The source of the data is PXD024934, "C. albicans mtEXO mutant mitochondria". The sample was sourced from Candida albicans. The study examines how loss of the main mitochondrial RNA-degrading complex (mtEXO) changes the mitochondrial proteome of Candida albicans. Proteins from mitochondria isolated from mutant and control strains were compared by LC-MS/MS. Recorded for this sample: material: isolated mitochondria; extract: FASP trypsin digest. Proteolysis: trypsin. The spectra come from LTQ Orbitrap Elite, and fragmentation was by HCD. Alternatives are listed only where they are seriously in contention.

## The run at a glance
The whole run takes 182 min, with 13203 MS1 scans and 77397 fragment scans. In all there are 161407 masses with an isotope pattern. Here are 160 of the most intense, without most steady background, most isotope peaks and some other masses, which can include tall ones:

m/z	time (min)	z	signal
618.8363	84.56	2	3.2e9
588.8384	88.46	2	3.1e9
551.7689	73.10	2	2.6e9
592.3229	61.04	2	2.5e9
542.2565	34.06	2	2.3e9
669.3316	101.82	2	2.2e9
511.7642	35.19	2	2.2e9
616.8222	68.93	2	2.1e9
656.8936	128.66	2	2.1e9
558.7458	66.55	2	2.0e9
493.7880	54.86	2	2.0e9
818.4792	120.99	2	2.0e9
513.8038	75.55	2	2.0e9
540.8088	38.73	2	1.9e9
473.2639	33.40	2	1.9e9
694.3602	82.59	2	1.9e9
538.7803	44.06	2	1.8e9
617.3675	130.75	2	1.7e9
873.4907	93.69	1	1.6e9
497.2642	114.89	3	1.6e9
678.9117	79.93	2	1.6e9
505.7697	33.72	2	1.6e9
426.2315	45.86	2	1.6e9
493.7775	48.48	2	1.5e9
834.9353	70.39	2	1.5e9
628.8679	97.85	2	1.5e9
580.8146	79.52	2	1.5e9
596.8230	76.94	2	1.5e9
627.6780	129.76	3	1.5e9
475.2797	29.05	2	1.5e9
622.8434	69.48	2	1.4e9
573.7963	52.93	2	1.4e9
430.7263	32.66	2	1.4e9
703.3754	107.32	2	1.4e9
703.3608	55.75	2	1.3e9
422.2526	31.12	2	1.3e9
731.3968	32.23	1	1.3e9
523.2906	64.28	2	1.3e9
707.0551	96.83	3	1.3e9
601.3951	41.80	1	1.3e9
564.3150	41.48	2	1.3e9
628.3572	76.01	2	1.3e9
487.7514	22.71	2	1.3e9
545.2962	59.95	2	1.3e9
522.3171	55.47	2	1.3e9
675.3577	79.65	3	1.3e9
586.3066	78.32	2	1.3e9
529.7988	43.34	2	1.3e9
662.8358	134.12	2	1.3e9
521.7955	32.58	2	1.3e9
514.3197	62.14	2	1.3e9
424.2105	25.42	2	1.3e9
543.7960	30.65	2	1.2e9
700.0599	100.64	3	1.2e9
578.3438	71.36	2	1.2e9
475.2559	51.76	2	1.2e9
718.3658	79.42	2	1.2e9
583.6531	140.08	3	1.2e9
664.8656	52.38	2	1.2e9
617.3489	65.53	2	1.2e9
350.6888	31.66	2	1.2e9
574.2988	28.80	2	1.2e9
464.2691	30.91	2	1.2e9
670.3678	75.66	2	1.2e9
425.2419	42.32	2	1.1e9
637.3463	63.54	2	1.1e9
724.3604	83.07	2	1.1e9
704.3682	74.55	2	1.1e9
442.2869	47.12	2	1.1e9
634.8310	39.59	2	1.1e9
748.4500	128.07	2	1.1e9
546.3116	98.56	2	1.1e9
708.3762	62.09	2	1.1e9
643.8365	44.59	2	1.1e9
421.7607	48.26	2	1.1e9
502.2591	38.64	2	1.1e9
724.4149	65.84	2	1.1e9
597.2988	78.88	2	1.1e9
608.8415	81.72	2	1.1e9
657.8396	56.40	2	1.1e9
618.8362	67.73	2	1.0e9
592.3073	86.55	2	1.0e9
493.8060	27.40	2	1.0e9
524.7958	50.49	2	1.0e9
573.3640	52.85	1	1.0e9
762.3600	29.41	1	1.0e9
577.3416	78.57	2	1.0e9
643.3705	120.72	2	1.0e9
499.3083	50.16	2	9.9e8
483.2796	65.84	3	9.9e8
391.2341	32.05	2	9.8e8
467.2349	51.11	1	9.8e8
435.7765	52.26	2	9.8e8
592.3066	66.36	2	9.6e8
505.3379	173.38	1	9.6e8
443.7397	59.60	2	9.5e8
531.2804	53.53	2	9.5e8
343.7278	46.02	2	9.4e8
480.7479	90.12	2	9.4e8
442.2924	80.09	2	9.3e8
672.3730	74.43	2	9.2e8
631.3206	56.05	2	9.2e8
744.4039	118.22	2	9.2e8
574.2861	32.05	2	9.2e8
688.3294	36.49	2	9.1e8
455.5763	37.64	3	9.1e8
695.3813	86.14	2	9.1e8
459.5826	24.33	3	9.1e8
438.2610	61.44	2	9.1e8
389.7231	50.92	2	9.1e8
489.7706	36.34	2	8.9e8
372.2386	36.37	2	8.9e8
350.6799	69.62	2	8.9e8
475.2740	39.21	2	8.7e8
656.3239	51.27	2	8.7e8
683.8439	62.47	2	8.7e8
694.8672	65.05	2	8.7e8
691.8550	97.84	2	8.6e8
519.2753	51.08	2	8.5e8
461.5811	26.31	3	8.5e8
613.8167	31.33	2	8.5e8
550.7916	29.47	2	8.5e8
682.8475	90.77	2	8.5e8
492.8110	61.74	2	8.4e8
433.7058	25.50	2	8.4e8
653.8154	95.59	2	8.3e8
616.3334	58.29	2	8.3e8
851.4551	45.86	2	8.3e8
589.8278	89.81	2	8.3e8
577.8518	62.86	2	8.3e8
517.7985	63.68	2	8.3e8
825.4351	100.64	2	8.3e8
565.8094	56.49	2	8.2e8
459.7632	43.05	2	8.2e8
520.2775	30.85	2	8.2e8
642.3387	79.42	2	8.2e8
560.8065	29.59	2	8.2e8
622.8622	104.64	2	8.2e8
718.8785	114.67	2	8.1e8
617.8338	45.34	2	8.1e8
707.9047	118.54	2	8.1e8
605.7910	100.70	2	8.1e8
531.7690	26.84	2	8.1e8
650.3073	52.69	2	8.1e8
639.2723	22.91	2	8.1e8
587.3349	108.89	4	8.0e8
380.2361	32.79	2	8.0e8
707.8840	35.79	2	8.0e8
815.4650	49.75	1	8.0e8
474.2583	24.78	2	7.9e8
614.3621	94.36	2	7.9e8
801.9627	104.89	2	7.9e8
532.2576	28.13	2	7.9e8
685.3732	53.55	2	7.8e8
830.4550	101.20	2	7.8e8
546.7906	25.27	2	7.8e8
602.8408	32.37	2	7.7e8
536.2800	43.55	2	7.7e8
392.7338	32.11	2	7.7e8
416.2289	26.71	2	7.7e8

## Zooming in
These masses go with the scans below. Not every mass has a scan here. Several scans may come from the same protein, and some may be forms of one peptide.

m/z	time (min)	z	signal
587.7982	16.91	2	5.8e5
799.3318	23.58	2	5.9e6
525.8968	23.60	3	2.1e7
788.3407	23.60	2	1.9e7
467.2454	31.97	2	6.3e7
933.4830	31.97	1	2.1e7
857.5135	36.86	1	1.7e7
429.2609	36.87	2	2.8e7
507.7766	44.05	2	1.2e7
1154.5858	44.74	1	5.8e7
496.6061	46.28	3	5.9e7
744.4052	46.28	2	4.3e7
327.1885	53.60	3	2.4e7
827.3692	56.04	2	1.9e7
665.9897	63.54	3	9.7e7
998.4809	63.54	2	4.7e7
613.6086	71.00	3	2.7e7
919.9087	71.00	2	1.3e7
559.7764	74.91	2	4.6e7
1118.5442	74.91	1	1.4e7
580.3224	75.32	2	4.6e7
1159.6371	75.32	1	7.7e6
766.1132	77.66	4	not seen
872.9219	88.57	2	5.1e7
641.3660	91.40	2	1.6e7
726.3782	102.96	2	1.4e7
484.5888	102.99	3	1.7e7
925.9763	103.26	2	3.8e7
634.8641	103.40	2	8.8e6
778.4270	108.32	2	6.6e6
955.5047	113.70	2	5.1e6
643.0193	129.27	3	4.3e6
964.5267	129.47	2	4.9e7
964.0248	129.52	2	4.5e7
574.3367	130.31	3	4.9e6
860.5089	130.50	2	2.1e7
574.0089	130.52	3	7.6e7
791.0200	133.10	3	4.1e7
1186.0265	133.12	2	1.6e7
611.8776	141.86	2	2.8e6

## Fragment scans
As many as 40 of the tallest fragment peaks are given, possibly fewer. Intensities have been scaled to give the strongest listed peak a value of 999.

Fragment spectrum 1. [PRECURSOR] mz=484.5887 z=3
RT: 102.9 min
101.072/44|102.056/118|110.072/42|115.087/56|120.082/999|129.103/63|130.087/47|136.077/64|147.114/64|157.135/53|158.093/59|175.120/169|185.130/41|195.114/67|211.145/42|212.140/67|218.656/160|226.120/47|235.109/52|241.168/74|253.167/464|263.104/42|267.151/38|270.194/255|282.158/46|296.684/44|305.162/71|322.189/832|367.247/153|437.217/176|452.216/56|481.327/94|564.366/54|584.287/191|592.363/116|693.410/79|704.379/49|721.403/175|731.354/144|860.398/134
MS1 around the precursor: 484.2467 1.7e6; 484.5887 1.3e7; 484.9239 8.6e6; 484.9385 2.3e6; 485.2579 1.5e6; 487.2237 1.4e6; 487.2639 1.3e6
Peptide call: LRPPQEFFDFR [confident]
Protein: PRA1 family protein (CAALFM_C106480CA, A0A1D8PDT9)
Annotation: y1 175.120, y2 322.189, y3 437.217, y4 584.287, y5 731.354, y6 860.398, b2 270.194, b3 367.247, b5 592.363, b5^2+ 296.684, b6 721.403, y1-17 158.093, y2-17 305.162, b2-17 253.167, b6-17 704.379, a5 564.366, a6 693.410, internal-PP 195.114, internal-PQ 226.120, internal-FD-28 235.109, internal-FD 263.104, internal-PPQE 452.216, immonium Q 101.072, immonium E 102.056, immonium F 120.082

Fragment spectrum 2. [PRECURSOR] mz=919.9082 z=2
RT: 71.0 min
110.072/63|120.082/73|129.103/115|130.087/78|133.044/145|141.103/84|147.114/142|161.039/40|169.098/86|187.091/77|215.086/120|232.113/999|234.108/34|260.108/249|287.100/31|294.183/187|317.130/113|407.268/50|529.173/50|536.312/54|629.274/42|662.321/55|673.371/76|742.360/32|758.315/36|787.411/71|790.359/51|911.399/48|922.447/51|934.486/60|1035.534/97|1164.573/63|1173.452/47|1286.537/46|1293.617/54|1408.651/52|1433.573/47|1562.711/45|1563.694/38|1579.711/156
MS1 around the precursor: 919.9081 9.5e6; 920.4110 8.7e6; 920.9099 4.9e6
Peptide call: C[+57.0215]VGNDEETFNHEIFK [confident]
Protein: Methyltransferase type 11 domain-containing protein (CAALFM_C301120WA, Q5A9X0)
Annotation: y1 147.114, y2 294.183, y3 407.268, y4 536.312, y5 673.371, y6 787.411, y7 934.486, y8 1035.534, y9 1164.573, y10 1293.617, y11 1408.651, y13 1579.711, y13^2+ 790.359, b2 260.108, b3 317.130, y1-18 129.103, y1-17 130.087, b5-17 529.173, a1 133.044, a2 232.113, p-17^2+ 911.399, internal-GND 287.100, immonium H 110.072, immonium F 120.082

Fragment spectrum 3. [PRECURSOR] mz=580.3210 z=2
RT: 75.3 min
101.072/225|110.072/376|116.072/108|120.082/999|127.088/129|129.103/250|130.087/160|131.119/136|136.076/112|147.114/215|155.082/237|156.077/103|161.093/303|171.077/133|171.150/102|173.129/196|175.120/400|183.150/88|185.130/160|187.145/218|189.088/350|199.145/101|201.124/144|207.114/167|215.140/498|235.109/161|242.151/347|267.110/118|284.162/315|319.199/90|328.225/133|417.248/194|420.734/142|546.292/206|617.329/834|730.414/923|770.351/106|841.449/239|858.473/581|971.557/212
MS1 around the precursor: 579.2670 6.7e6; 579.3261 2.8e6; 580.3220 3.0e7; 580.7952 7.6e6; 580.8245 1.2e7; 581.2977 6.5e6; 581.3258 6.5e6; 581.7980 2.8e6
Peptide call: TSLQLAELER [confident]
Protein: Methyltransferase type 11 domain-containing protein (CAALFM_C301120WA, Q5A9X0)
Annotation: y1 175.120, y3 417.248, y4 546.292, y5 617.329, y6 730.414, y7 858.473, y8 971.557, b2 189.088, y7-17 841.449, y7-18^2+ 420.734, b2-18 171.077, b3-18 284.162, a2 161.093, internal-SL-28 173.129, internal-LA 185.130, internal-SL 201.124, internal-LQ 242.151, immonium Q 101.072

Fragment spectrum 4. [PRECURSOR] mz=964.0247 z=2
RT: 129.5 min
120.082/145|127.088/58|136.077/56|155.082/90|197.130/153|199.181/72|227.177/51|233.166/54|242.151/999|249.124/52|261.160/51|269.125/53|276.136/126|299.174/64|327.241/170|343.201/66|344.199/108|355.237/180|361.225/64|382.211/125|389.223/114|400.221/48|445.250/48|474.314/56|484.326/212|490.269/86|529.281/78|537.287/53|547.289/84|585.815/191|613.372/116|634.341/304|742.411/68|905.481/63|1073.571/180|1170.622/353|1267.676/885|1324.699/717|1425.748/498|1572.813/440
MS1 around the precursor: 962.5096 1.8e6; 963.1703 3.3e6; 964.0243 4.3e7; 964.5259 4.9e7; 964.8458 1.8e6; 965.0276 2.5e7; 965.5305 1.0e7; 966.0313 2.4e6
Peptide call: GALIFTGPPPAYEEPIRV [confident]
Protein: DUF221-domain-containing protein (FOB64_005384, A0A8H6F2Z4)
Annotation: y4 484.326, y5 613.372, y6 742.411, y7 905.481, y9 1073.571, y9^2+ 537.287, y10 1170.622, y10^2+ 585.815, y11 1267.676, y11^2+ 634.341, y12 1324.699, y13 1425.748, y14 1572.813, b3 242.151, b4 355.237, a4 327.241, internal-GP-28 127.088, internal-GP 155.082, internal-LI-28 199.181, internal-LI 227.177, internal-IF-28 233.166, internal-FT 249.124, internal-IF 261.160, immonium F 120.082, immonium Y 136.077

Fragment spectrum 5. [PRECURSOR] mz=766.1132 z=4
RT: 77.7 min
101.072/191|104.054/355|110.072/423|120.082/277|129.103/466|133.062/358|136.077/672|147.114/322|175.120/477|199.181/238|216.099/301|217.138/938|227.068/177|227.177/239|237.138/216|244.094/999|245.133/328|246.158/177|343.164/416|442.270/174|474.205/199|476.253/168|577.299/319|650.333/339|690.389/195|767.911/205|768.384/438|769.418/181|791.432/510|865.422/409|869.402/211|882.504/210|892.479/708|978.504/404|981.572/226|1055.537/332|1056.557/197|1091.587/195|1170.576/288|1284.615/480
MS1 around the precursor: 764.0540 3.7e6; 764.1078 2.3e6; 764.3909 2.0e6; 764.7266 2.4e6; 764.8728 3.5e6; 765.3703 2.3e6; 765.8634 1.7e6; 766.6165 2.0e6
Peptide call: DQVLPDRIPGN[+0.9840]GPSYGYDQQQQQYHR as its M+1 isotope [tentative]
Protein: DUF221-domain-containing protein (FOB64_005384, A0A8H6F2Z4), if the peptide is right
Annotation: y1 175.120, b2 244.094, b3 343.164, b10 1091.587, b2-17 227.068, b23-18^2+ 1284.615, a2 216.099, immonium Q 101.072, immonium H 110.072, immonium Y 136.077

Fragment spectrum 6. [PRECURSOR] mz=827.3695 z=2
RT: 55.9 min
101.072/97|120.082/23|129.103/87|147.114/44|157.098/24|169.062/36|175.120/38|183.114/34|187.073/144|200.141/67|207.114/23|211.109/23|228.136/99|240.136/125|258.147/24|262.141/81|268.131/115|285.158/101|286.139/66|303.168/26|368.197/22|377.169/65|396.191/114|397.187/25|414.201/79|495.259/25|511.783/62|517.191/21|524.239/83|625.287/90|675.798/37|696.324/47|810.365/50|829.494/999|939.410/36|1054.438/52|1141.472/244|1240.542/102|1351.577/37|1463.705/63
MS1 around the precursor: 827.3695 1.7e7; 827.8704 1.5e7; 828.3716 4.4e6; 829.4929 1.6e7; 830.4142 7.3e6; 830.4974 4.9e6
Peptide call: EGVQVSDENATFDDK [confident]
Protein: DUF221-domain-containing protein (FOB64_005384, A0A8H6F2Z4)
Annotation: y1 147.114, y2 262.141, y3 377.169, y4 524.239, y5 625.287, y6 696.324, y7 810.365, y8 939.410, y9 1054.438, y10 1141.472, y11 1240.542, b2 187.073, b3 286.139, b4 414.201, y1-18 129.103, y12-17 1351.577, y12-18^2+ 675.798, b2-18 169.062, b3-18 268.131, b4-18 396.191, b5-18 495.259, a3 258.147, internal-GV 157.098, internal-VQ-28 200.141, internal-VQ 228.136, internal-GVQ 285.158, immonium Q 101.072, immonium F 120.082

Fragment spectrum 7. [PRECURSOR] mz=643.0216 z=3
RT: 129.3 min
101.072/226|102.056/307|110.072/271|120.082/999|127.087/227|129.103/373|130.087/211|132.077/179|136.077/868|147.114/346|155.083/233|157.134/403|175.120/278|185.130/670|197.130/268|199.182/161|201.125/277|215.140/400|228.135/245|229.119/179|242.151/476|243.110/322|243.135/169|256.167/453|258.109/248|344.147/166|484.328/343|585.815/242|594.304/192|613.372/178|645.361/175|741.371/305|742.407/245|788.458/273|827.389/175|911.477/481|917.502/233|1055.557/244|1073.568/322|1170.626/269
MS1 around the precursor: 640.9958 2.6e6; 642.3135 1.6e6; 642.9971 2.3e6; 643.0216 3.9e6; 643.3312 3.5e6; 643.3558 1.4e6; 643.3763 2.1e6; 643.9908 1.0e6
The same neutral mass as scan 4, at another charge and at about the same time. Shared peaks include that scan's b3, y4, y5, y6, y9, y10 and y10^2+.
Peptide call: GALIFTGPPPAYEEPIRV [fairly confident]
Protein: DUF221-domain-containing protein (FOB64_005384, A0A8H6F2Z4)
Annotation: y4 484.328, y5 613.372, y6 742.407, y9 1073.568, y10 1170.626, y10^2+ 585.815, b3 242.151, y9-18 1055.557, a2 101.072, immonium E 102.056, immonium F 120.082, immonium Y 136.077

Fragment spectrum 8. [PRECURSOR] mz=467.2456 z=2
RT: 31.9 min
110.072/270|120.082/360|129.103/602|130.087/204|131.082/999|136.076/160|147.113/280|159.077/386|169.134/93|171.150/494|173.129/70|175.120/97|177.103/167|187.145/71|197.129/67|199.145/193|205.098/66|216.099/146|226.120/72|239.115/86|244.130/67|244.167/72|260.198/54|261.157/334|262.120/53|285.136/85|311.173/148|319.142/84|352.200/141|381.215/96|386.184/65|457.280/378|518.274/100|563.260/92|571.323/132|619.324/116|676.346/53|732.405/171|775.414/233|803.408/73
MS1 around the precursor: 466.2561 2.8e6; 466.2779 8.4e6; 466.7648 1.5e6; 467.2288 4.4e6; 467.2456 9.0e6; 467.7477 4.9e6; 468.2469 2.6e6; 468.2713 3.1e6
Peptide call: SAGFNPVNK [confident]
Protein: DUF221-domain-containing protein (FOB64_005384, A0A8H6F2Z4)
Annotation: y1 147.113, y2 261.157, y4 457.280, y5 571.323, y7 775.414, b2 159.077, b3 216.099, y1-18 129.103, y1-17 130.087, y2-17 244.130, a2 131.082, internal-PV-28 169.134, internal-GF-28 177.103, internal-PV 197.129, internal-GF 205.098, internal-FN 262.120, internal-NPV 311.173, internal-GFN 319.142, immonium F 120.082
Probable second peptide in the scan: VVITHFSK [z=2] - b2 199.145, y3 381.215, y4 518.274, y5 619.324, y6 732.405

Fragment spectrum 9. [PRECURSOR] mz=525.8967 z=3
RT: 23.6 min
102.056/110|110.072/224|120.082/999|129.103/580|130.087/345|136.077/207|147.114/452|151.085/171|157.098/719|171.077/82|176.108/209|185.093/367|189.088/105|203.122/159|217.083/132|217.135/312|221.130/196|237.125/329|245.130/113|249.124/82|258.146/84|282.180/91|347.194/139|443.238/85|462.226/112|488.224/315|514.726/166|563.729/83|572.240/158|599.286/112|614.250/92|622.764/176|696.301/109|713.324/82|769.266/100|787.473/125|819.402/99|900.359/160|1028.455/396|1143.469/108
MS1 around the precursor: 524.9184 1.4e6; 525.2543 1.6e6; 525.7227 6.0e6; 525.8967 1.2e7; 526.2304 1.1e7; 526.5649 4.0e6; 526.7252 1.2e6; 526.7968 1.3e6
Peptide call: SPFTDSNNNHDAEK [confident]
Protein: DUF221-domain-containing protein (FOB64_005384, A0A8H6F2Z4)
Annotation: y1 147.114, y3 347.194, y4 462.226, y5 599.286, y6 713.324, y9 1028.455, y9^2+ 514.726, y10 1143.469, y10^2+ 572.240, y11^2+ 622.764, y12^2+ 696.301, b2 185.093, y1-18 129.103, y1-17 130.087, y2-18 258.146, y10-17^2+ 563.729, y11-17^2+ 614.250, a2 157.098, internal-TD-28 189.088, internal-TD 217.083, internal-PF-28 217.135, internal-FT-28 221.130, internal-PF 245.130, internal-FT 249.124, immonium E 102.056, immonium H 110.072, immonium F 120.082

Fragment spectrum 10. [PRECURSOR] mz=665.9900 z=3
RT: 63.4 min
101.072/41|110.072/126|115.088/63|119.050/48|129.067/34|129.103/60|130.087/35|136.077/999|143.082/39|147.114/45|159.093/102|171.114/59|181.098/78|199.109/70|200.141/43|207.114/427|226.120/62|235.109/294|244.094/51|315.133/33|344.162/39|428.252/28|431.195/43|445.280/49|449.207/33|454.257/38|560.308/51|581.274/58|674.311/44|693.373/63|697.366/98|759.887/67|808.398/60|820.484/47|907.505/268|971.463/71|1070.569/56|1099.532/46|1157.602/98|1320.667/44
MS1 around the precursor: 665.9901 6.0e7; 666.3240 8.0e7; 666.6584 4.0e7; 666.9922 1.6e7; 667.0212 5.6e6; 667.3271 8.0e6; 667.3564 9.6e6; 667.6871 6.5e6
Peptide call: YAAGDPTYSYPIHDQGLK [confident]
Protein: DUF221-domain-containing protein (FOB64_005384, A0A8H6F2Z4)
Annotation: y1 147.114, y4 445.280, y5 560.308, y6 697.366, y8 907.505, y8^2+ 454.257, y9 1070.569, y10 1157.602, y11 1320.667, y13^2+ 759.887, b2 235.109, y1-18 129.103, y1-17 130.087, y4-17 428.252, y14-18^2+ 808.398, a2 207.114, internal-AA-28 115.088, internal-AG 129.067, internal-AA 143.082, internal-GL 171.114, internal-PT-18 181.098, internal-PT 199.109, internal-DQ 244.094, internal-AAGD 315.133, internal-PTYS 449.207, immonium Q 101.072, immonium H 110.072, immonium Y 136.077

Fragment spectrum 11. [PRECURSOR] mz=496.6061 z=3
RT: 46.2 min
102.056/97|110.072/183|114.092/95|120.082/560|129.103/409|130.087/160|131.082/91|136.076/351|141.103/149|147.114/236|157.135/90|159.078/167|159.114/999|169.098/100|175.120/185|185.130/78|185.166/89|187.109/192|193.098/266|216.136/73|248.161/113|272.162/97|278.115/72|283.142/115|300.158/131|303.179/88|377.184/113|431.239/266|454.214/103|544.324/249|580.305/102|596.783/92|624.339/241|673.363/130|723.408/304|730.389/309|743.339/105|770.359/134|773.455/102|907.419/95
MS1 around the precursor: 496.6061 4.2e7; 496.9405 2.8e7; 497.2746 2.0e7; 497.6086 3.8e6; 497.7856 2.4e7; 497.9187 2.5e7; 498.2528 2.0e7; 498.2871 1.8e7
Peptide call: LSKPANFGEIQQR [confident]
Protein: PRA1 family protein (CAALFM_C106480CA, A0A1D8PDT9)
Annotation: y1 175.120, y2 303.179, y3 431.239, y4 544.324, y5 673.363, y6 730.389, y10^2+ 580.305, internal-PAN 283.142, internal-GEI 300.158, immonium E 102.056, immonium F 120.082

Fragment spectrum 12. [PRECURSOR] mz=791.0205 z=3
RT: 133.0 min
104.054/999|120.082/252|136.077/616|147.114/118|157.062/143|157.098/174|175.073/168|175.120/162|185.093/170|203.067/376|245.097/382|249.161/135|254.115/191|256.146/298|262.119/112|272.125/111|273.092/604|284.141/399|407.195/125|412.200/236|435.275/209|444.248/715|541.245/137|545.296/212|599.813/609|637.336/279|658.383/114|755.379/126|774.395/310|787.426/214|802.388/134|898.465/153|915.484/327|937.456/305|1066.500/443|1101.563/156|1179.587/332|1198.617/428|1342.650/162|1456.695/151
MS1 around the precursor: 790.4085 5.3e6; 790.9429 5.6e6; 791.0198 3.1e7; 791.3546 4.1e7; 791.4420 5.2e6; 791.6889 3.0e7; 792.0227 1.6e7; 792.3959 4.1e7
Peptide call: SDMPSSYFNYIEYHSDFIR [confident]
Protein: DUF221-domain-containing protein (FOB64_005384, A0A8H6F2Z4)
Annotation: y1 175.120, y3 435.275, y5 637.336, y6 774.395, y7 937.456, y8 1066.500, y9 1179.587, y10 1342.650, y11 1456.695, y12^2+ 802.388, b2 203.067, a2 175.073, internal-PS-28 157.098, internal-PS 185.093, internal-PSS-18 254.115, internal-FN 262.119, internal-PSS 272.125, immonium M 104.054, immonium F 120.082, immonium Y 136.077

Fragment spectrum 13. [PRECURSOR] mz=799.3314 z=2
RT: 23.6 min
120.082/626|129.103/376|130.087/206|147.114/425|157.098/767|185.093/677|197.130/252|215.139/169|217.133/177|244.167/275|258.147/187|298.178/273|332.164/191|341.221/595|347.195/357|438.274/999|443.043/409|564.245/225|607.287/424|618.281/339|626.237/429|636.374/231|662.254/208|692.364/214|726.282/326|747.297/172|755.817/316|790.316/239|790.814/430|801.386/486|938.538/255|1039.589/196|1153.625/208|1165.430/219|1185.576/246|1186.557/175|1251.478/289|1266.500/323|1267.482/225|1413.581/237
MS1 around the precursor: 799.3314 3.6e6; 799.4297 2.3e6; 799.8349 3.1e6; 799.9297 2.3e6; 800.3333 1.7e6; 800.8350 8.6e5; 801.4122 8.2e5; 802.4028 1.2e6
Peptide call: SPFTDSNNNHDAEK with a sodium ion in place of a proton (+21.982 Da); the site is not settled [tentative]
Protein: DUF221-domain-containing protein (FOB64_005384, A0A8H6F2Z4), if the peptide is right
Annotation: y1 147.114, y3 347.195, y10 1165.430, y11 1266.500, y12 1413.581, y13^2+ 755.817, b2 185.093, b3 332.164, b11 1251.478, b11^2+ 626.237, b13^2+ 726.282, y1-18 129.103, y1-17 130.087, y2-18 258.147, y13-17^2+ 747.297, a2 157.098, p-18^2+ 790.316, p-17^2+ 790.814, immonium F 120.082

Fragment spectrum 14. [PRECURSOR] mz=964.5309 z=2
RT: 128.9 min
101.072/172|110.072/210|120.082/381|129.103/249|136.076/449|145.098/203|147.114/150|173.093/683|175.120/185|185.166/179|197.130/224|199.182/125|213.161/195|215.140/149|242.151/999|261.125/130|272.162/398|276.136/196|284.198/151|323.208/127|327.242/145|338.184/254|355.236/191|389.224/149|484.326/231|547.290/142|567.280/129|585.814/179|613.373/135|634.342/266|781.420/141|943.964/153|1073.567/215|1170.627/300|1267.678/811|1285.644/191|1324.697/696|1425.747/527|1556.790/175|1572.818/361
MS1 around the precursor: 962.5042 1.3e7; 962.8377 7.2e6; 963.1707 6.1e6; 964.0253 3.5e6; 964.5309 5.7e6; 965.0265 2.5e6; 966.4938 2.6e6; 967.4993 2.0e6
Peptide call: GALIFTGPPPAYEEPIRV as its M+1 isotope [confident]
Protein: DUF221-domain-containing protein (FOB64_005384, A0A8H6F2Z4)
Annotation: y4 484.326, y5 613.373, y9 1073.567, y10 1170.627, y10^2+ 585.814, y11 1267.678, y11^2+ 634.342, y12 1324.697, y13 1425.747, y14 1572.818, b3 242.151, b4 355.236, a2 101.072, a4 327.242, immonium F 120.082, immonium Y 136.076

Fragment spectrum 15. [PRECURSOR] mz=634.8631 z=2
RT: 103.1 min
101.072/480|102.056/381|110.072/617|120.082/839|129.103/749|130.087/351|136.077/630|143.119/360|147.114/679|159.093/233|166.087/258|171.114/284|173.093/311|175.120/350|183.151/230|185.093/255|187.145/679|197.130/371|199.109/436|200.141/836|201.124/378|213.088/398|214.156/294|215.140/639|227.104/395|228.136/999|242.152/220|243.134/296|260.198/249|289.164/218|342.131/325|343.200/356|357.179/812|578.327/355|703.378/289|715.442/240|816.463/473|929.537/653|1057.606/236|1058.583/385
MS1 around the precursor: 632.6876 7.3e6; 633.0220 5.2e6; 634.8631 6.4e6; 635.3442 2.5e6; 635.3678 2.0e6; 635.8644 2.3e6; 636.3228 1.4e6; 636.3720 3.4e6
Peptide call: LPEDVVLNELK [confident]
Protein: Phenylalanine--tRNA ligase alpha subunit (FRS2, A0A1D8PCT4)
Annotation: y1 147.114, y2 260.198, y6 715.442, y8 929.537, y9 1058.583, y10^2+ 578.327, y1-18 129.103, y1-17 130.087, a2 183.151, immonium E 102.056

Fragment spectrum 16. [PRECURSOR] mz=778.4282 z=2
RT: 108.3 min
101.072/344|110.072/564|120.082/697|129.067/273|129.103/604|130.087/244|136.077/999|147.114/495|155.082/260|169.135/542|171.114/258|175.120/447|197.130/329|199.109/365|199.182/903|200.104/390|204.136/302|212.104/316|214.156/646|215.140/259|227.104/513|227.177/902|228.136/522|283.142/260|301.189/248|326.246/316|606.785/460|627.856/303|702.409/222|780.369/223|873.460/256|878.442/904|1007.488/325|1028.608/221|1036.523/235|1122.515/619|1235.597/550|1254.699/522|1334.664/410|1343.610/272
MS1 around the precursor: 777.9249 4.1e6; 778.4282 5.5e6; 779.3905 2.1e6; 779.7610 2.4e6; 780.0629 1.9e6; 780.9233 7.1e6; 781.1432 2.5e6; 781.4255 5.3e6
Peptide call: AGATPEVQVVDEVLK as its M+1 isotope [fairly confident]
Protein: Phenylalanine--tRNA ligase alpha subunit (FRS2, A0A1D8PCT4)
Annotation: y1 147.114, y6 702.409, y9 1028.608, y11 1254.699, y11^2+ 627.856, b2 129.067, b3 200.104, y1-18 129.103, y1-17 130.087, b4-18 283.142, a2 101.072

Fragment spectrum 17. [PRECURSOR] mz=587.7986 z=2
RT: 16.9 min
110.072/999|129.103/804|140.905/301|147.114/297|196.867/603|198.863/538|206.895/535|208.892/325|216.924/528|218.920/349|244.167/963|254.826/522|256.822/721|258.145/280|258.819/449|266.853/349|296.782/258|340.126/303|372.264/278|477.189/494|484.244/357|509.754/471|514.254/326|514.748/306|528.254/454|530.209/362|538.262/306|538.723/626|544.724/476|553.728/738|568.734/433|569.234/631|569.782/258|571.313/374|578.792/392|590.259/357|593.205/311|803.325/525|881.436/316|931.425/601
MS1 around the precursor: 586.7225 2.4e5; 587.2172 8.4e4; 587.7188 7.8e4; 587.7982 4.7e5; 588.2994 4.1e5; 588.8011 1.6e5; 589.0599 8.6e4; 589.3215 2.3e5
Peptide call: VGHGESVDKPK with a sodium ion in place of a proton (+21.982 Da) (unlocalised) [fairly confident]
Protein: DUF221-domain-containing protein (FOB64_005384, A0A8H6F2Z4)
Annotation: y1 147.114, y2 244.167, y3 372.264, y8 881.436, y9^2+ 509.754, y10^2+ 538.262, b8 803.325, b9 931.425, b10^2+ 514.748, a2 129.103, p-18^2+ 578.792, immonium H 110.072

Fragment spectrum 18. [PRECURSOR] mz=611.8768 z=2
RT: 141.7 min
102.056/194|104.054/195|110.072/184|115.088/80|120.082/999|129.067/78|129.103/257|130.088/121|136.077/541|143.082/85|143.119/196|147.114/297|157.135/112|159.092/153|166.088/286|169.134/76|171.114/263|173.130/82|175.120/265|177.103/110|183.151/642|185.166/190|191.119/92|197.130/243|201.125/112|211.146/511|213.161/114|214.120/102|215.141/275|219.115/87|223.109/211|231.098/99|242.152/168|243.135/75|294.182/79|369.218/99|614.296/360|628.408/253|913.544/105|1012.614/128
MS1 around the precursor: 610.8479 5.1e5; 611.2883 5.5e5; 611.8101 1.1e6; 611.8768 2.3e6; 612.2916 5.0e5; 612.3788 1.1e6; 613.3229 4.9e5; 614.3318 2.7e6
Peptide call: PLVDAVPISAIK [leaning]
Protein: DUF221-domain-containing protein (FOB64_005384, A0A8H6F2Z4), if the peptide is right
Annotation: y1 147.114, y6 628.408, y9 913.544, y10 1012.614, b2 211.146, y1-18 129.103, y1-17 130.088, a2 183.151, internal-PISA 369.218

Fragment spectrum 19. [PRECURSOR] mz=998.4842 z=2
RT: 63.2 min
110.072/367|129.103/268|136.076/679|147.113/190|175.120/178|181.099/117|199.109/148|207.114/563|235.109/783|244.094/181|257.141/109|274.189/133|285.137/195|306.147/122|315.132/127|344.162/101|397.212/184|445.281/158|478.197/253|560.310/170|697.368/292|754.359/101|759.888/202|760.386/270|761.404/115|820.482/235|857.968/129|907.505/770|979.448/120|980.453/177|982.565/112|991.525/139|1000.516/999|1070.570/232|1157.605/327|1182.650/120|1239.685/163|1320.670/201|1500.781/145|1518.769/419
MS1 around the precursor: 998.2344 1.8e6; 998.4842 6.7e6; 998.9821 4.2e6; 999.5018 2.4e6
The same neutral mass as scan 10, in a different charge state and at about the same time. Recurring here: that scan's y4, y5, y6, y8, y9, y10, y11 and y13^2+.
Peptide call: YAAGDPTYSYPIHDQGLK [confident]
Protein: DUF221-domain-containing protein (FOB64_005384, A0A8H6F2Z4)
Annotation: y1 147.113, y4 445.281, y5 560.310, y6 697.368, y8 907.505, y9 1070.570, y10 1157.605, y11 1320.670, y13 1518.769, y13^2+ 759.888, b2 235.109, b3 306.147, b5 478.197, y1-18 129.103, a2 207.114, internal-PT-18 181.099, internal-PT 199.109, internal-DQ 244.094, internal-AAGD 315.132, immonium H 110.072, immonium Y 136.076, y13^2+ isotope 760.386

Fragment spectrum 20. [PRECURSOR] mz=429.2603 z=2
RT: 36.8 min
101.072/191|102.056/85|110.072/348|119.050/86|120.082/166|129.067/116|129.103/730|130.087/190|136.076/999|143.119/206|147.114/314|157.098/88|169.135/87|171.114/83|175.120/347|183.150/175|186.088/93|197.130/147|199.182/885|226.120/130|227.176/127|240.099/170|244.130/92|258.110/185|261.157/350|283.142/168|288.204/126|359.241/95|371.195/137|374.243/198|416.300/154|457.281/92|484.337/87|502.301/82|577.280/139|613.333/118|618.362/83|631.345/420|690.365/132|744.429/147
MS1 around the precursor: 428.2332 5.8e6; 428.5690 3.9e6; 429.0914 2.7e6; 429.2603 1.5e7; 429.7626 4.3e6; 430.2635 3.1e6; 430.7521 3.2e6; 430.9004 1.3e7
Peptide call: LIEQLNK [confident]
Protein: Methyltransferase type 11 domain-containing protein (CAALFM_C301120WA, Q5A9X0)
Annotation: y1 147.114, y2 261.157, y3 374.243, y4 502.301, y5 631.345, y6 744.429, b2 227.176, y1-18 129.103, y1-17 130.087, y2-17 244.130, y5-18 613.333, a2 199.182, internal-IEQ 371.195, immonium Q 101.072, immonium E 102.056

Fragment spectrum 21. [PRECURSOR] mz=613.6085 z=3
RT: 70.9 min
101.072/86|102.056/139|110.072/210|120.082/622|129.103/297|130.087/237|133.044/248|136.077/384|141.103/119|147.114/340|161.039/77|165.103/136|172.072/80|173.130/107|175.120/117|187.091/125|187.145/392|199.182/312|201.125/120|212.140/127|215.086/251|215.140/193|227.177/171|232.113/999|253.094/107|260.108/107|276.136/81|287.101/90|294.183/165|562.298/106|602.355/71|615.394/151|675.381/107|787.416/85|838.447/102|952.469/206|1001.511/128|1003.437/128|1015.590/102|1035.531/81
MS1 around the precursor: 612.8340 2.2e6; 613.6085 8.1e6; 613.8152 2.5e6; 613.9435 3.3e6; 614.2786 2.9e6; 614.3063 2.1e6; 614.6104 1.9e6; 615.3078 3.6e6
The same neutral mass as scan 2, in a different charge state and at about the same time. The peaks in common include that scan's b2, y1, y2, y6 and y8.
Peptide call: C[+57.0215]VGNDEETFNHEIFK [fairly confident]
Protein: Methyltransferase type 11 domain-containing protein (CAALFM_C301120WA, Q5A9X0)
Annotation: y1 147.114, y2 294.183, y6 787.416, y8 1035.531, b2 260.108, y1-18 129.103, y1-17 130.087, a1 133.044, a2 232.113, internal-GN 172.072, internal-GND 287.101, immonium E 102.056, immonium H 110.072, immonium F 120.082

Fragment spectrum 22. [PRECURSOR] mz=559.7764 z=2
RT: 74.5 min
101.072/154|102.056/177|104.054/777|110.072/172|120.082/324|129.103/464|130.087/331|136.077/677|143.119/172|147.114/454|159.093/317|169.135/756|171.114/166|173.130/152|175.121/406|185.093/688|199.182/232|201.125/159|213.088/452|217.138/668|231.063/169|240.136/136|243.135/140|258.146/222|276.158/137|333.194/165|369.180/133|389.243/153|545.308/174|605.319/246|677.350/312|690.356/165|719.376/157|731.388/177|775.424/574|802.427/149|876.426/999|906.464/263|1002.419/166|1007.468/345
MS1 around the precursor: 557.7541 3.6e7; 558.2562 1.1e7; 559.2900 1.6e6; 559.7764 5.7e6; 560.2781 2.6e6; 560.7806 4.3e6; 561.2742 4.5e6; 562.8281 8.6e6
Peptide call: DPMGLSEIEK [confident]
Protein: DUF221-domain-containing protein (FOB64_005384, A0A8H6F2Z4)
Annotation: y1 147.114, y2 276.158, y3 389.243, y5 605.319, y7 775.424, y8 906.464, b2 213.088, y1-18 129.103, y1-17 130.087, y2-18 258.146, a2 185.093, immonium E 102.056, immonium M 104.054

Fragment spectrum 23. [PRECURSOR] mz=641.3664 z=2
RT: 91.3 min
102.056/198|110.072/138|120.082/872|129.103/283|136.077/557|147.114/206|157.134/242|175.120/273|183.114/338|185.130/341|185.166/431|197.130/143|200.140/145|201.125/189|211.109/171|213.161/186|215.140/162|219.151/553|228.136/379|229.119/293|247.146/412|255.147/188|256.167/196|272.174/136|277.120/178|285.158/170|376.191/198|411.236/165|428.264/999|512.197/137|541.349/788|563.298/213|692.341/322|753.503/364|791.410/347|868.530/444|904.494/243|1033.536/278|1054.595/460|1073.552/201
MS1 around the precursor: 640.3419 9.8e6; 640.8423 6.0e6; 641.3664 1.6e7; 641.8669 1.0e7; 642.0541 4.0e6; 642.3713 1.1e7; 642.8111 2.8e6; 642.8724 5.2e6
Peptide call: LNGEDLVLPVGR [confident]
Protein: PRA1 family protein (CAALFM_C106480CA, A0A1D8PDT9)
Annotation: y1 175.120, y4 428.264, y5 541.349, y7 753.503, y8 868.530, y10 1054.595, b2 228.136, b3 285.158, y4-17 411.236, b2-17 211.109, b5-17 512.197, a2 200.140, immonium E 102.056
Probable second peptide in the scan: VFELVEYQPR [z=2] - b2 247.146, y2 272.174, b3 376.191, y4 563.298, y5 692.341, y6 791.410, y7 904.494, y8 1033.536

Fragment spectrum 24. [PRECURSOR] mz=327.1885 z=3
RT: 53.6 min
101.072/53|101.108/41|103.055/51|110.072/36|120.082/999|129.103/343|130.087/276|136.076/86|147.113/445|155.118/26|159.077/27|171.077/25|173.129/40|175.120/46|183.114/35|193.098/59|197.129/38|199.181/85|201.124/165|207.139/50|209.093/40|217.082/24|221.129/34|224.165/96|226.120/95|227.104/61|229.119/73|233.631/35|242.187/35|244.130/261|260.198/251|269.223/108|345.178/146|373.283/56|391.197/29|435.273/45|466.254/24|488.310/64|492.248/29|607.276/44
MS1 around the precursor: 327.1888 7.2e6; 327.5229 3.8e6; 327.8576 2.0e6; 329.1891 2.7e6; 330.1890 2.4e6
Peptide call: KDTFDIIK [confident]
Protein: DUF221-domain-containing protein (FOB64_005384, A0A8H6F2Z4)
Annotation: y1 147.113, y2 260.198, y3 373.283, y4 488.310, b2 244.130, b3 345.178, b4 492.248, b5 607.276, y1-18 129.103, y1-17 130.087, y2-18 242.187, b2-18 226.120, b2-17 227.104, a1 101.108, internal-DI-28 201.124, internal-DT 217.082, internal-DI 229.119, immonium F 120.082

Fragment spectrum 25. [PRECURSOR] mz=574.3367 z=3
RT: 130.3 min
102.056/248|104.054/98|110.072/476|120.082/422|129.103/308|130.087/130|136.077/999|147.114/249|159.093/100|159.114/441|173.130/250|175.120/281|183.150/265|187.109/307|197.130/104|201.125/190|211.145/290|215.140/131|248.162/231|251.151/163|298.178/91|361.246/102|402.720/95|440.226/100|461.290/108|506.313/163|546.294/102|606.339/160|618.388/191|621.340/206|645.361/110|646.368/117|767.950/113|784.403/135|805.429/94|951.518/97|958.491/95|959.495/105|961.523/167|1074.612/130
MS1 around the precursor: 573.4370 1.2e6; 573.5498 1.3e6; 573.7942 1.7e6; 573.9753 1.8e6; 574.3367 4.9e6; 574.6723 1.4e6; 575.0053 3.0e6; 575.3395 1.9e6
Peptide call: VSPLIHLN[+0.9840]DIGSLLTK [fairly confident]
Protein: Methyltransferase type 11 domain-containing protein (CAALFM_C301120WA, Q5A9X0)
Annotation: y1 147.114, y2 248.162, y3 361.246, y6 618.388, y9 961.523, y10 1074.612, y11^2+ 606.339, y14^2+ 767.950, b2 187.109, y1-18 129.103, y1-17 130.087, a2 159.114, internal-SPL 298.178, internal-PLIH 461.290, immonium H 110.072

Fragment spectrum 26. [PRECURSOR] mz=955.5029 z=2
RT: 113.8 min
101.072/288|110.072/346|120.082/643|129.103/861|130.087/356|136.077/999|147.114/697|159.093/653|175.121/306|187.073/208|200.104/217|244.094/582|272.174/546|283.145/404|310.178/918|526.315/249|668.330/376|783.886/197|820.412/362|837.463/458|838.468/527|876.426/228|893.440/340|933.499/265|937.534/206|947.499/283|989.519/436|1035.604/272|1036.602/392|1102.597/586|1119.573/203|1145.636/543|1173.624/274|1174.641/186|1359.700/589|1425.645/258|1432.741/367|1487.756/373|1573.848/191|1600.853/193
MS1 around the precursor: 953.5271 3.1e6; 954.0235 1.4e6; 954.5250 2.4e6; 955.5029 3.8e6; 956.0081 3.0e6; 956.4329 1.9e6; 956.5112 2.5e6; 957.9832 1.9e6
Peptide call: NYLDRDVLIAADQIYK [fairly confident]
Protein: Methyltransferase type 11 domain-containing protein (CAALFM_C301120WA, Q5A9X0)
Annotation: y1 147.114, y2 310.178, b7 876.426, b8 989.519, b9 1102.597, b10 1173.624, b12 1359.700, b13 1487.756, b14 1600.853, y1-18 129.103, y1-17 130.087, a10 1145.636, immonium Q 101.072, immonium Y 136.077

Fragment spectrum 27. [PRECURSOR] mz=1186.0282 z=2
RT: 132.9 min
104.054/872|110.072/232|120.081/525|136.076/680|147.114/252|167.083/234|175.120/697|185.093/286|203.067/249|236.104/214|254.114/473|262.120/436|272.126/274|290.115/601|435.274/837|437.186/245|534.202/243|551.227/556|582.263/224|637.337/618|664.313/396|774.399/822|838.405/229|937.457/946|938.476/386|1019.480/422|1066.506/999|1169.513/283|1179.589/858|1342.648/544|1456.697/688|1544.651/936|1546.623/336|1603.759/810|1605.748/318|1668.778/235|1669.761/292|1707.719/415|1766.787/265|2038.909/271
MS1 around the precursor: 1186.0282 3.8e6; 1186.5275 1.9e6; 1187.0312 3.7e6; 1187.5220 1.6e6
Same neutral mass as scan 12, at another charge and at about the same time. Recurring here: that scan's y3, y5, y6, y7, y8, y9, y10 and y11.
Peptide call: SDMPSSYFNYIEYHSDFIR [confident]
Protein: DUF221-domain-containing protein (FOB64_005384, A0A8H6F2Z4)
Annotation: y1 175.120, y3 435.274, y5 637.337, y6 774.399, y7 937.457, y8 1066.506, y9 1179.589, y10 1342.648, y11 1456.697, y12 1603.759, y16^2+ 1019.480, b2 203.067, internal-PS-18 167.083, internal-PS 185.093, internal-PSS-18 254.114, internal-FN 262.120, internal-PSS 272.126, internal-PSSYF 582.263, immonium M 104.054, immonium H 110.072, immonium F 120.081, immonium Y 136.076

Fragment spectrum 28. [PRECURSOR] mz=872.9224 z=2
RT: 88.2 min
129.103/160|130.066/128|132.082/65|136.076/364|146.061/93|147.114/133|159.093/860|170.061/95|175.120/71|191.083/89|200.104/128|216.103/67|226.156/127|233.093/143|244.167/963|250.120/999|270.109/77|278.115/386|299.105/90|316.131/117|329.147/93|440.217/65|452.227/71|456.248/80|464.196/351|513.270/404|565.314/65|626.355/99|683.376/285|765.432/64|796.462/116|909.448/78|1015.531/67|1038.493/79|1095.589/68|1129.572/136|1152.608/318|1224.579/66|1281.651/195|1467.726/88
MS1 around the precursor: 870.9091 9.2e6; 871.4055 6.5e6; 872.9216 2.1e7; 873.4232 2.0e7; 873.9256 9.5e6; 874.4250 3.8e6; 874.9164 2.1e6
Peptide call: NYWEGGNQLGLGPDPK [confident]
Protein: DUF221-domain-containing protein (FOB64_005384, A0A8H6F2Z4)
Annotation: y1 147.114, y2 244.167, y4 456.248, y5 513.270, y6 626.355, y7 683.376, y8 796.462, y11 1095.589, y12 1152.608, y13 1281.651, y14 1467.726, b2 278.115, b3 464.196, y1-18 129.103, y2-18 226.156, a2 250.120, internal-GPD 270.109, internal-WE 316.131, immonium Y 136.076, immonium W 159.093

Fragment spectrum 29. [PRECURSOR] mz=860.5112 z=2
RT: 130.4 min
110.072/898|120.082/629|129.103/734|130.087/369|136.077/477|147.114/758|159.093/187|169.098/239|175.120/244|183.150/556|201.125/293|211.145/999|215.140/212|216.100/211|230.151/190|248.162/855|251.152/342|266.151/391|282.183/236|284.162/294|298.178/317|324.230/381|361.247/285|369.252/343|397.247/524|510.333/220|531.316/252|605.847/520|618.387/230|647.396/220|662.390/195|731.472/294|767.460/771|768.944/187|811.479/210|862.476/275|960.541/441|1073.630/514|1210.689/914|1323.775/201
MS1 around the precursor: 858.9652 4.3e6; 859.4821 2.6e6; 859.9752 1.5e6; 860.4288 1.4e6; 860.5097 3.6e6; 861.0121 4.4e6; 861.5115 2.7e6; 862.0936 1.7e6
Compared with scan 25, the neutral mass is about 0.98 Da lighter. The peaks in common include that scan's y1, y2, y3 and y6. Moved by the same mass, divided by the ion's charge: scan 25's y9 to 960.541, y10 to 1073.630, y11^2+ to 605.847, y14^2+ to 767.460.
Peptide call: VSPLIHLNDIGSLLTK [confident]
Protein: Methyltransferase type 11 domain-containing protein (CAALFM_C301120WA, Q5A9X0)
Annotation: y1 147.114, y2 248.162, y3 361.247, y6 618.387, y7 731.472, y9 960.541, y10 1073.630, y11 1210.689, y11^2+ 605.847, y12 1323.775, y12^2+ 662.390, y14^2+ 767.460, b3 284.162, b4 397.247, b5 510.333, b6 647.396, y1-18 129.103, y1-17 130.087, y2-18 230.151, b2-18 169.098, b3-18 266.151, a4 369.252, internal-PL-28 183.150, internal-SL 201.125, internal-PL 211.145, internal-LT 215.140, internal-IH 251.152, internal-SPL 298.178, internal-PLI 324.230, immonium H 110.072

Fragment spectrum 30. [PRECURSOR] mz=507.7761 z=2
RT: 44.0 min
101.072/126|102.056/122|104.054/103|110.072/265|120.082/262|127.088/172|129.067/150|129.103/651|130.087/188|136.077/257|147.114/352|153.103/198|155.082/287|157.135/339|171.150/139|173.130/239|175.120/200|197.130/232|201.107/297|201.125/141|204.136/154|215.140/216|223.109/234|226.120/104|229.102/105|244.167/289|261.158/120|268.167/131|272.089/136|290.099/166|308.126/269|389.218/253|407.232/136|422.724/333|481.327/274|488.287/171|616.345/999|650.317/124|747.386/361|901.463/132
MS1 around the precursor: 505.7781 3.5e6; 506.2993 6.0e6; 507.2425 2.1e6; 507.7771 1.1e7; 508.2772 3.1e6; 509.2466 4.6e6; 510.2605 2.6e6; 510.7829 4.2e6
Peptide call: LGPMGAVGQGK [confident]
Protein: Phenylalanine--tRNA ligase alpha subunit (FRS2, A0A1D8PCT4)
Annotation: y1 147.114, y2 204.136, y4 389.218, y5 488.287, y7 616.345, y8 747.386, y9^2+ 422.724, y10 901.463, b3 268.167, y1-18 129.103, y1-17 130.087, b2-18 153.103, immonium Q 101.072, immonium M 104.054

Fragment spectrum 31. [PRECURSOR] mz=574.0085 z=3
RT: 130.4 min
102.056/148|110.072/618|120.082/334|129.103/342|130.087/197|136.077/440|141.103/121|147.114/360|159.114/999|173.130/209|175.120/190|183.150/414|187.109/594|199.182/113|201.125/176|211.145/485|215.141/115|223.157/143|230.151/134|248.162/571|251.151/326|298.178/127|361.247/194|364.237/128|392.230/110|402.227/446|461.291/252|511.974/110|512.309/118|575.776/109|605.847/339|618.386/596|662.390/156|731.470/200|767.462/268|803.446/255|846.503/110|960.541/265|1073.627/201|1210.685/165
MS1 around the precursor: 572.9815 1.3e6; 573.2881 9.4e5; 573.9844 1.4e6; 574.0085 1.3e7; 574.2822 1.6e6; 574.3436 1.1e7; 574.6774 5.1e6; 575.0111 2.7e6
Same neutral mass as scan 29, in a different charge state and at about the same time. Recurring here: scan 29's y6, y7, y9, y10, y11, y11^2+, y12^2+ and y14^2+.
Peptide call: VSPLIHLNDIGSLLTK [confident]
Protein: Methyltransferase type 11 domain-containing protein (CAALFM_C301120WA, Q5A9X0)
Annotation: y1 147.114, y2 248.162, y3 361.247, y6 618.386, y7 731.470, y8 846.503, y9 960.541, y10 1073.627, y11 1210.685, y11^2+ 605.847, y12^2+ 662.390, y14^2+ 767.462, y14^3+ 511.974, b2 187.109, y1-18 129.103, y1-17 130.087, y2-18 230.151, a2 159.114, internal-SL-28 173.130, internal-PL-28 183.150, internal-SL 201.125, internal-PL 211.145, internal-LT 215.141, internal-IH-28 223.157, internal-IH 251.151, internal-SPL 298.178, internal-LIH 364.237, internal-PLIH 461.291, immonium H 110.072, y14^3+ isotope 512.309

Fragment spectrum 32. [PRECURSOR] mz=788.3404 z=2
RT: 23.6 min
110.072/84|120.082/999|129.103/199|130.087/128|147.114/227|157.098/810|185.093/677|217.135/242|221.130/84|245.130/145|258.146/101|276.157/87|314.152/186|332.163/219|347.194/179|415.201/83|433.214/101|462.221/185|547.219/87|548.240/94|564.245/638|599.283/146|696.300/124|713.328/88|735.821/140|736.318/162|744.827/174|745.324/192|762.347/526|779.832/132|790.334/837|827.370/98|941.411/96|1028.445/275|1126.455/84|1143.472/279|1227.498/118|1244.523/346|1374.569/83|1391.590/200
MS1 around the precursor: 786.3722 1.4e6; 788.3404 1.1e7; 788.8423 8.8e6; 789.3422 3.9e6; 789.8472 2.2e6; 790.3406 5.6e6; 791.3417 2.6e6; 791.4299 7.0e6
Same neutral mass as scan 9, at another charge and at about the same time. Shared peaks include scan 9's y1, y3, y4, y5, y6, y9, y10 and y12^2+.
Peptide call: SPFTDSNNNHDAEK [confident]
Protein: DUF221-domain-containing protein (FOB64_005384, A0A8H6F2Z4)
Annotation: y1 147.114, y2 276.157, y3 347.194, y4 462.221, y5 599.283, y6 713.328, y7 827.370, y8 941.411, y9 1028.445, y10 1143.472, y11 1244.523, y12 1391.590, y12^2+ 696.300, y13^2+ 744.827, b2 185.093, b3 332.163, b4 433.214, b5 548.240, y1-18 129.103, y1-17 130.087, y2-18 258.146, y10-17 1126.455, y11-17 1227.498, y12-17 1374.569, y13-18^2+ 735.821, y13-17^2+ 736.318, b3-18 314.152, b4-18 415.201, a2 157.098, p-17^2+ 779.832, internal-PF-28 217.135, internal-PF 245.130, immonium H 110.072, immonium F 120.082, y13^2+ isotope 745.324

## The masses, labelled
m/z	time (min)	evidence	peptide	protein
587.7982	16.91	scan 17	VGHGESVDKPK + a sodium ion in place of a proton (+21.982 Da) (site open)	DUF221-domain-containing protein (A0A8H6F2Z4)
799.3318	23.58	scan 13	SPFTDSNNNHDAEK, carrying a sodium ion in place of a proton (+21.982 Da) at an undetermined site (only a guess)	DUF221-domain-containing protein (A0A8H6F2Z4), if the peptide is right
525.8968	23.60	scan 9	SPFTDSNNNHDAEK	DUF221-domain-containing protein (A0A8H6F2Z4)
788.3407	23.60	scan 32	SPFTDSNNNHDAEK	DUF221-domain-containing protein (A0A8H6F2Z4)
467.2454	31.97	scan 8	SAGFNPVNK	DUF221-domain-containing protein (A0A8H6F2Z4)
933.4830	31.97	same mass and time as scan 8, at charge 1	SAGFNPVNK	DUF221-domain-containing protein (A0A8H6F2Z4)
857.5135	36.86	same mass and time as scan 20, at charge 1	LIEQLNK	Methyltransferase type 11 domain-containing protein (Q5A9X0)
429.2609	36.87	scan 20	LIEQLNK	Methyltransferase type 11 domain-containing protein (Q5A9X0)
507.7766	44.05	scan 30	LGPMGAVGQGK	FRS2
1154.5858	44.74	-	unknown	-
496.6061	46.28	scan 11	LSKPANFGEIQQR	PRA1 family protein (A0A1D8PDT9)
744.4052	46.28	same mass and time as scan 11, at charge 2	LSKPANFGEIQQR	PRA1 family protein (A0A1D8PDT9)
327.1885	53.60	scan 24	KDTFDIIK	DUF221-domain-containing protein (A0A8H6F2Z4)
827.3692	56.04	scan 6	EGVQVSDENATFDDK	DUF221-domain-containing protein (A0A8H6F2Z4)
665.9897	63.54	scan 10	YAAGDPTYSYPIHDQGLK	DUF221-domain-containing protein (A0A8H6F2Z4)
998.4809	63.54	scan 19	YAAGDPTYSYPIHDQGLK	DUF221-domain-containing protein (A0A8H6F2Z4)
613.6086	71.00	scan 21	C[+57.0215]VGNDEETFNHEIFK	Methyltransferase type 11 domain-containing protein (Q5A9X0)
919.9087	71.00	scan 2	C[+57.0215]VGNDEETFNHEIFK	Methyltransferase type 11 domain-containing protein (Q5A9X0)
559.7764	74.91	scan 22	DPMGLSEIEK	DUF221-domain-containing protein (A0A8H6F2Z4)
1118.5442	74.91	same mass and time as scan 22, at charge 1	DPMGLSEIEK	DUF221-domain-containing protein (A0A8H6F2Z4)
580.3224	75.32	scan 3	TSLQLAELER	Methyltransferase type 11 domain-containing protein (Q5A9X0)
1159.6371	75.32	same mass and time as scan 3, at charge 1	TSLQLAELER	Methyltransferase type 11 domain-containing protein (Q5A9X0)
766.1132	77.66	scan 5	DQVLPDRIPGN[+0.9840]GPSYGYDQQQQQYHR as its M+1 isotope (only a guess)	DUF221-domain-containing protein (A0A8H6F2Z4), if the peptide is right
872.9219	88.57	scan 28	NYWEGGNQLGLGPDPK	DUF221-domain-containing protein (A0A8H6F2Z4)
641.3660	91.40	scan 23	LNGEDLVLPVGR	PRA1 family protein (A0A1D8PDT9)
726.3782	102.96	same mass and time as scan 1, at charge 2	LRPPQEFFDFR	PRA1 family protein (A0A1D8PDT9)
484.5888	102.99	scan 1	LRPPQEFFDFR	PRA1 family protein (A0A1D8PDT9)
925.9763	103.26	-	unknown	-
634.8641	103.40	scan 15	LPEDVVLNELK	FRS2
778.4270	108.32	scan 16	AGATPEVQVVDEVLK as its M+1 isotope	FRS2
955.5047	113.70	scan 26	NYLDRDVLIAADQIYK	Methyltransferase type 11 domain-containing protein (Q5A9X0)
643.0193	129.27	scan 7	GALIFTGPPPAYEEPIRV	DUF221-domain-containing protein (A0A8H6F2Z4)
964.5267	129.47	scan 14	GALIFTGPPPAYEEPIRV as its M+1 isotope	DUF221-domain-containing protein (A0A8H6F2Z4)
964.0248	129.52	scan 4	GALIFTGPPPAYEEPIRV	DUF221-domain-containing protein (A0A8H6F2Z4)
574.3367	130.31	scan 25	VSPLIHLN[+0.9840]DIGSLLTK	Methyltransferase type 11 domain-containing protein (Q5A9X0)
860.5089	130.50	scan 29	VSPLIHLNDIGSLLTK	Methyltransferase type 11 domain-containing protein (Q5A9X0)
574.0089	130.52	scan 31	VSPLIHLNDIGSLLTK	Methyltransferase type 11 domain-containing protein (Q5A9X0)
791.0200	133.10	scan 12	SDMPSSYFNYIEYHSDFIR	DUF221-domain-containing protein (A0A8H6F2Z4)
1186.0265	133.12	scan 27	SDMPSSYFNYIEYHSDFIR	DUF221-domain-containing protein (A0A8H6F2Z4)
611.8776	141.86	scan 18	PLVDAVPISAIK (uncertain)	DUF221-domain-containing protein (A0A8H6F2Z4), if the peptide is right

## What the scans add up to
- Scans 1, 11 and 23: 3 peptides of PRA1 family protein (CAALFM_C106480CA, A0A1D8PDT9). These scans cover residues 36-46, 48-60 and 107-118 of its 175 residues.
- Scans 2, 3, 20, 21, 25, 26, 29 and 31: 5 peptides of Methyltransferase type 11 domain-containing protein (CAALFM_C301120WA, Q5A9X0). These scans cover residues 128-134, 176-190, 242-251, 259-274 and 315-330 of its 353 residues.
- Scans 4, 6, 7, 8, 9, 10, 12, 14, 17, 19, 22, 24, 27, 28 and 32: 10 peptides of DUF221-domain-containing protein (FOB64_005384, A0A8H6F2Z4). These scans cover residues 683-700, 708-723, 760-793, 813-839, 859-868 and 874-906 of its 906 residues. Scans 5, 13 and 18 may belong here too.
- Scans 15, 16 and 30: 3 peptides of Phenylalanine--tRNA ligase alpha subunit (FRS2, A0A1D8PCT4). These scans cover residues 71-85, 99-109 and 130-140 of its 496 residues.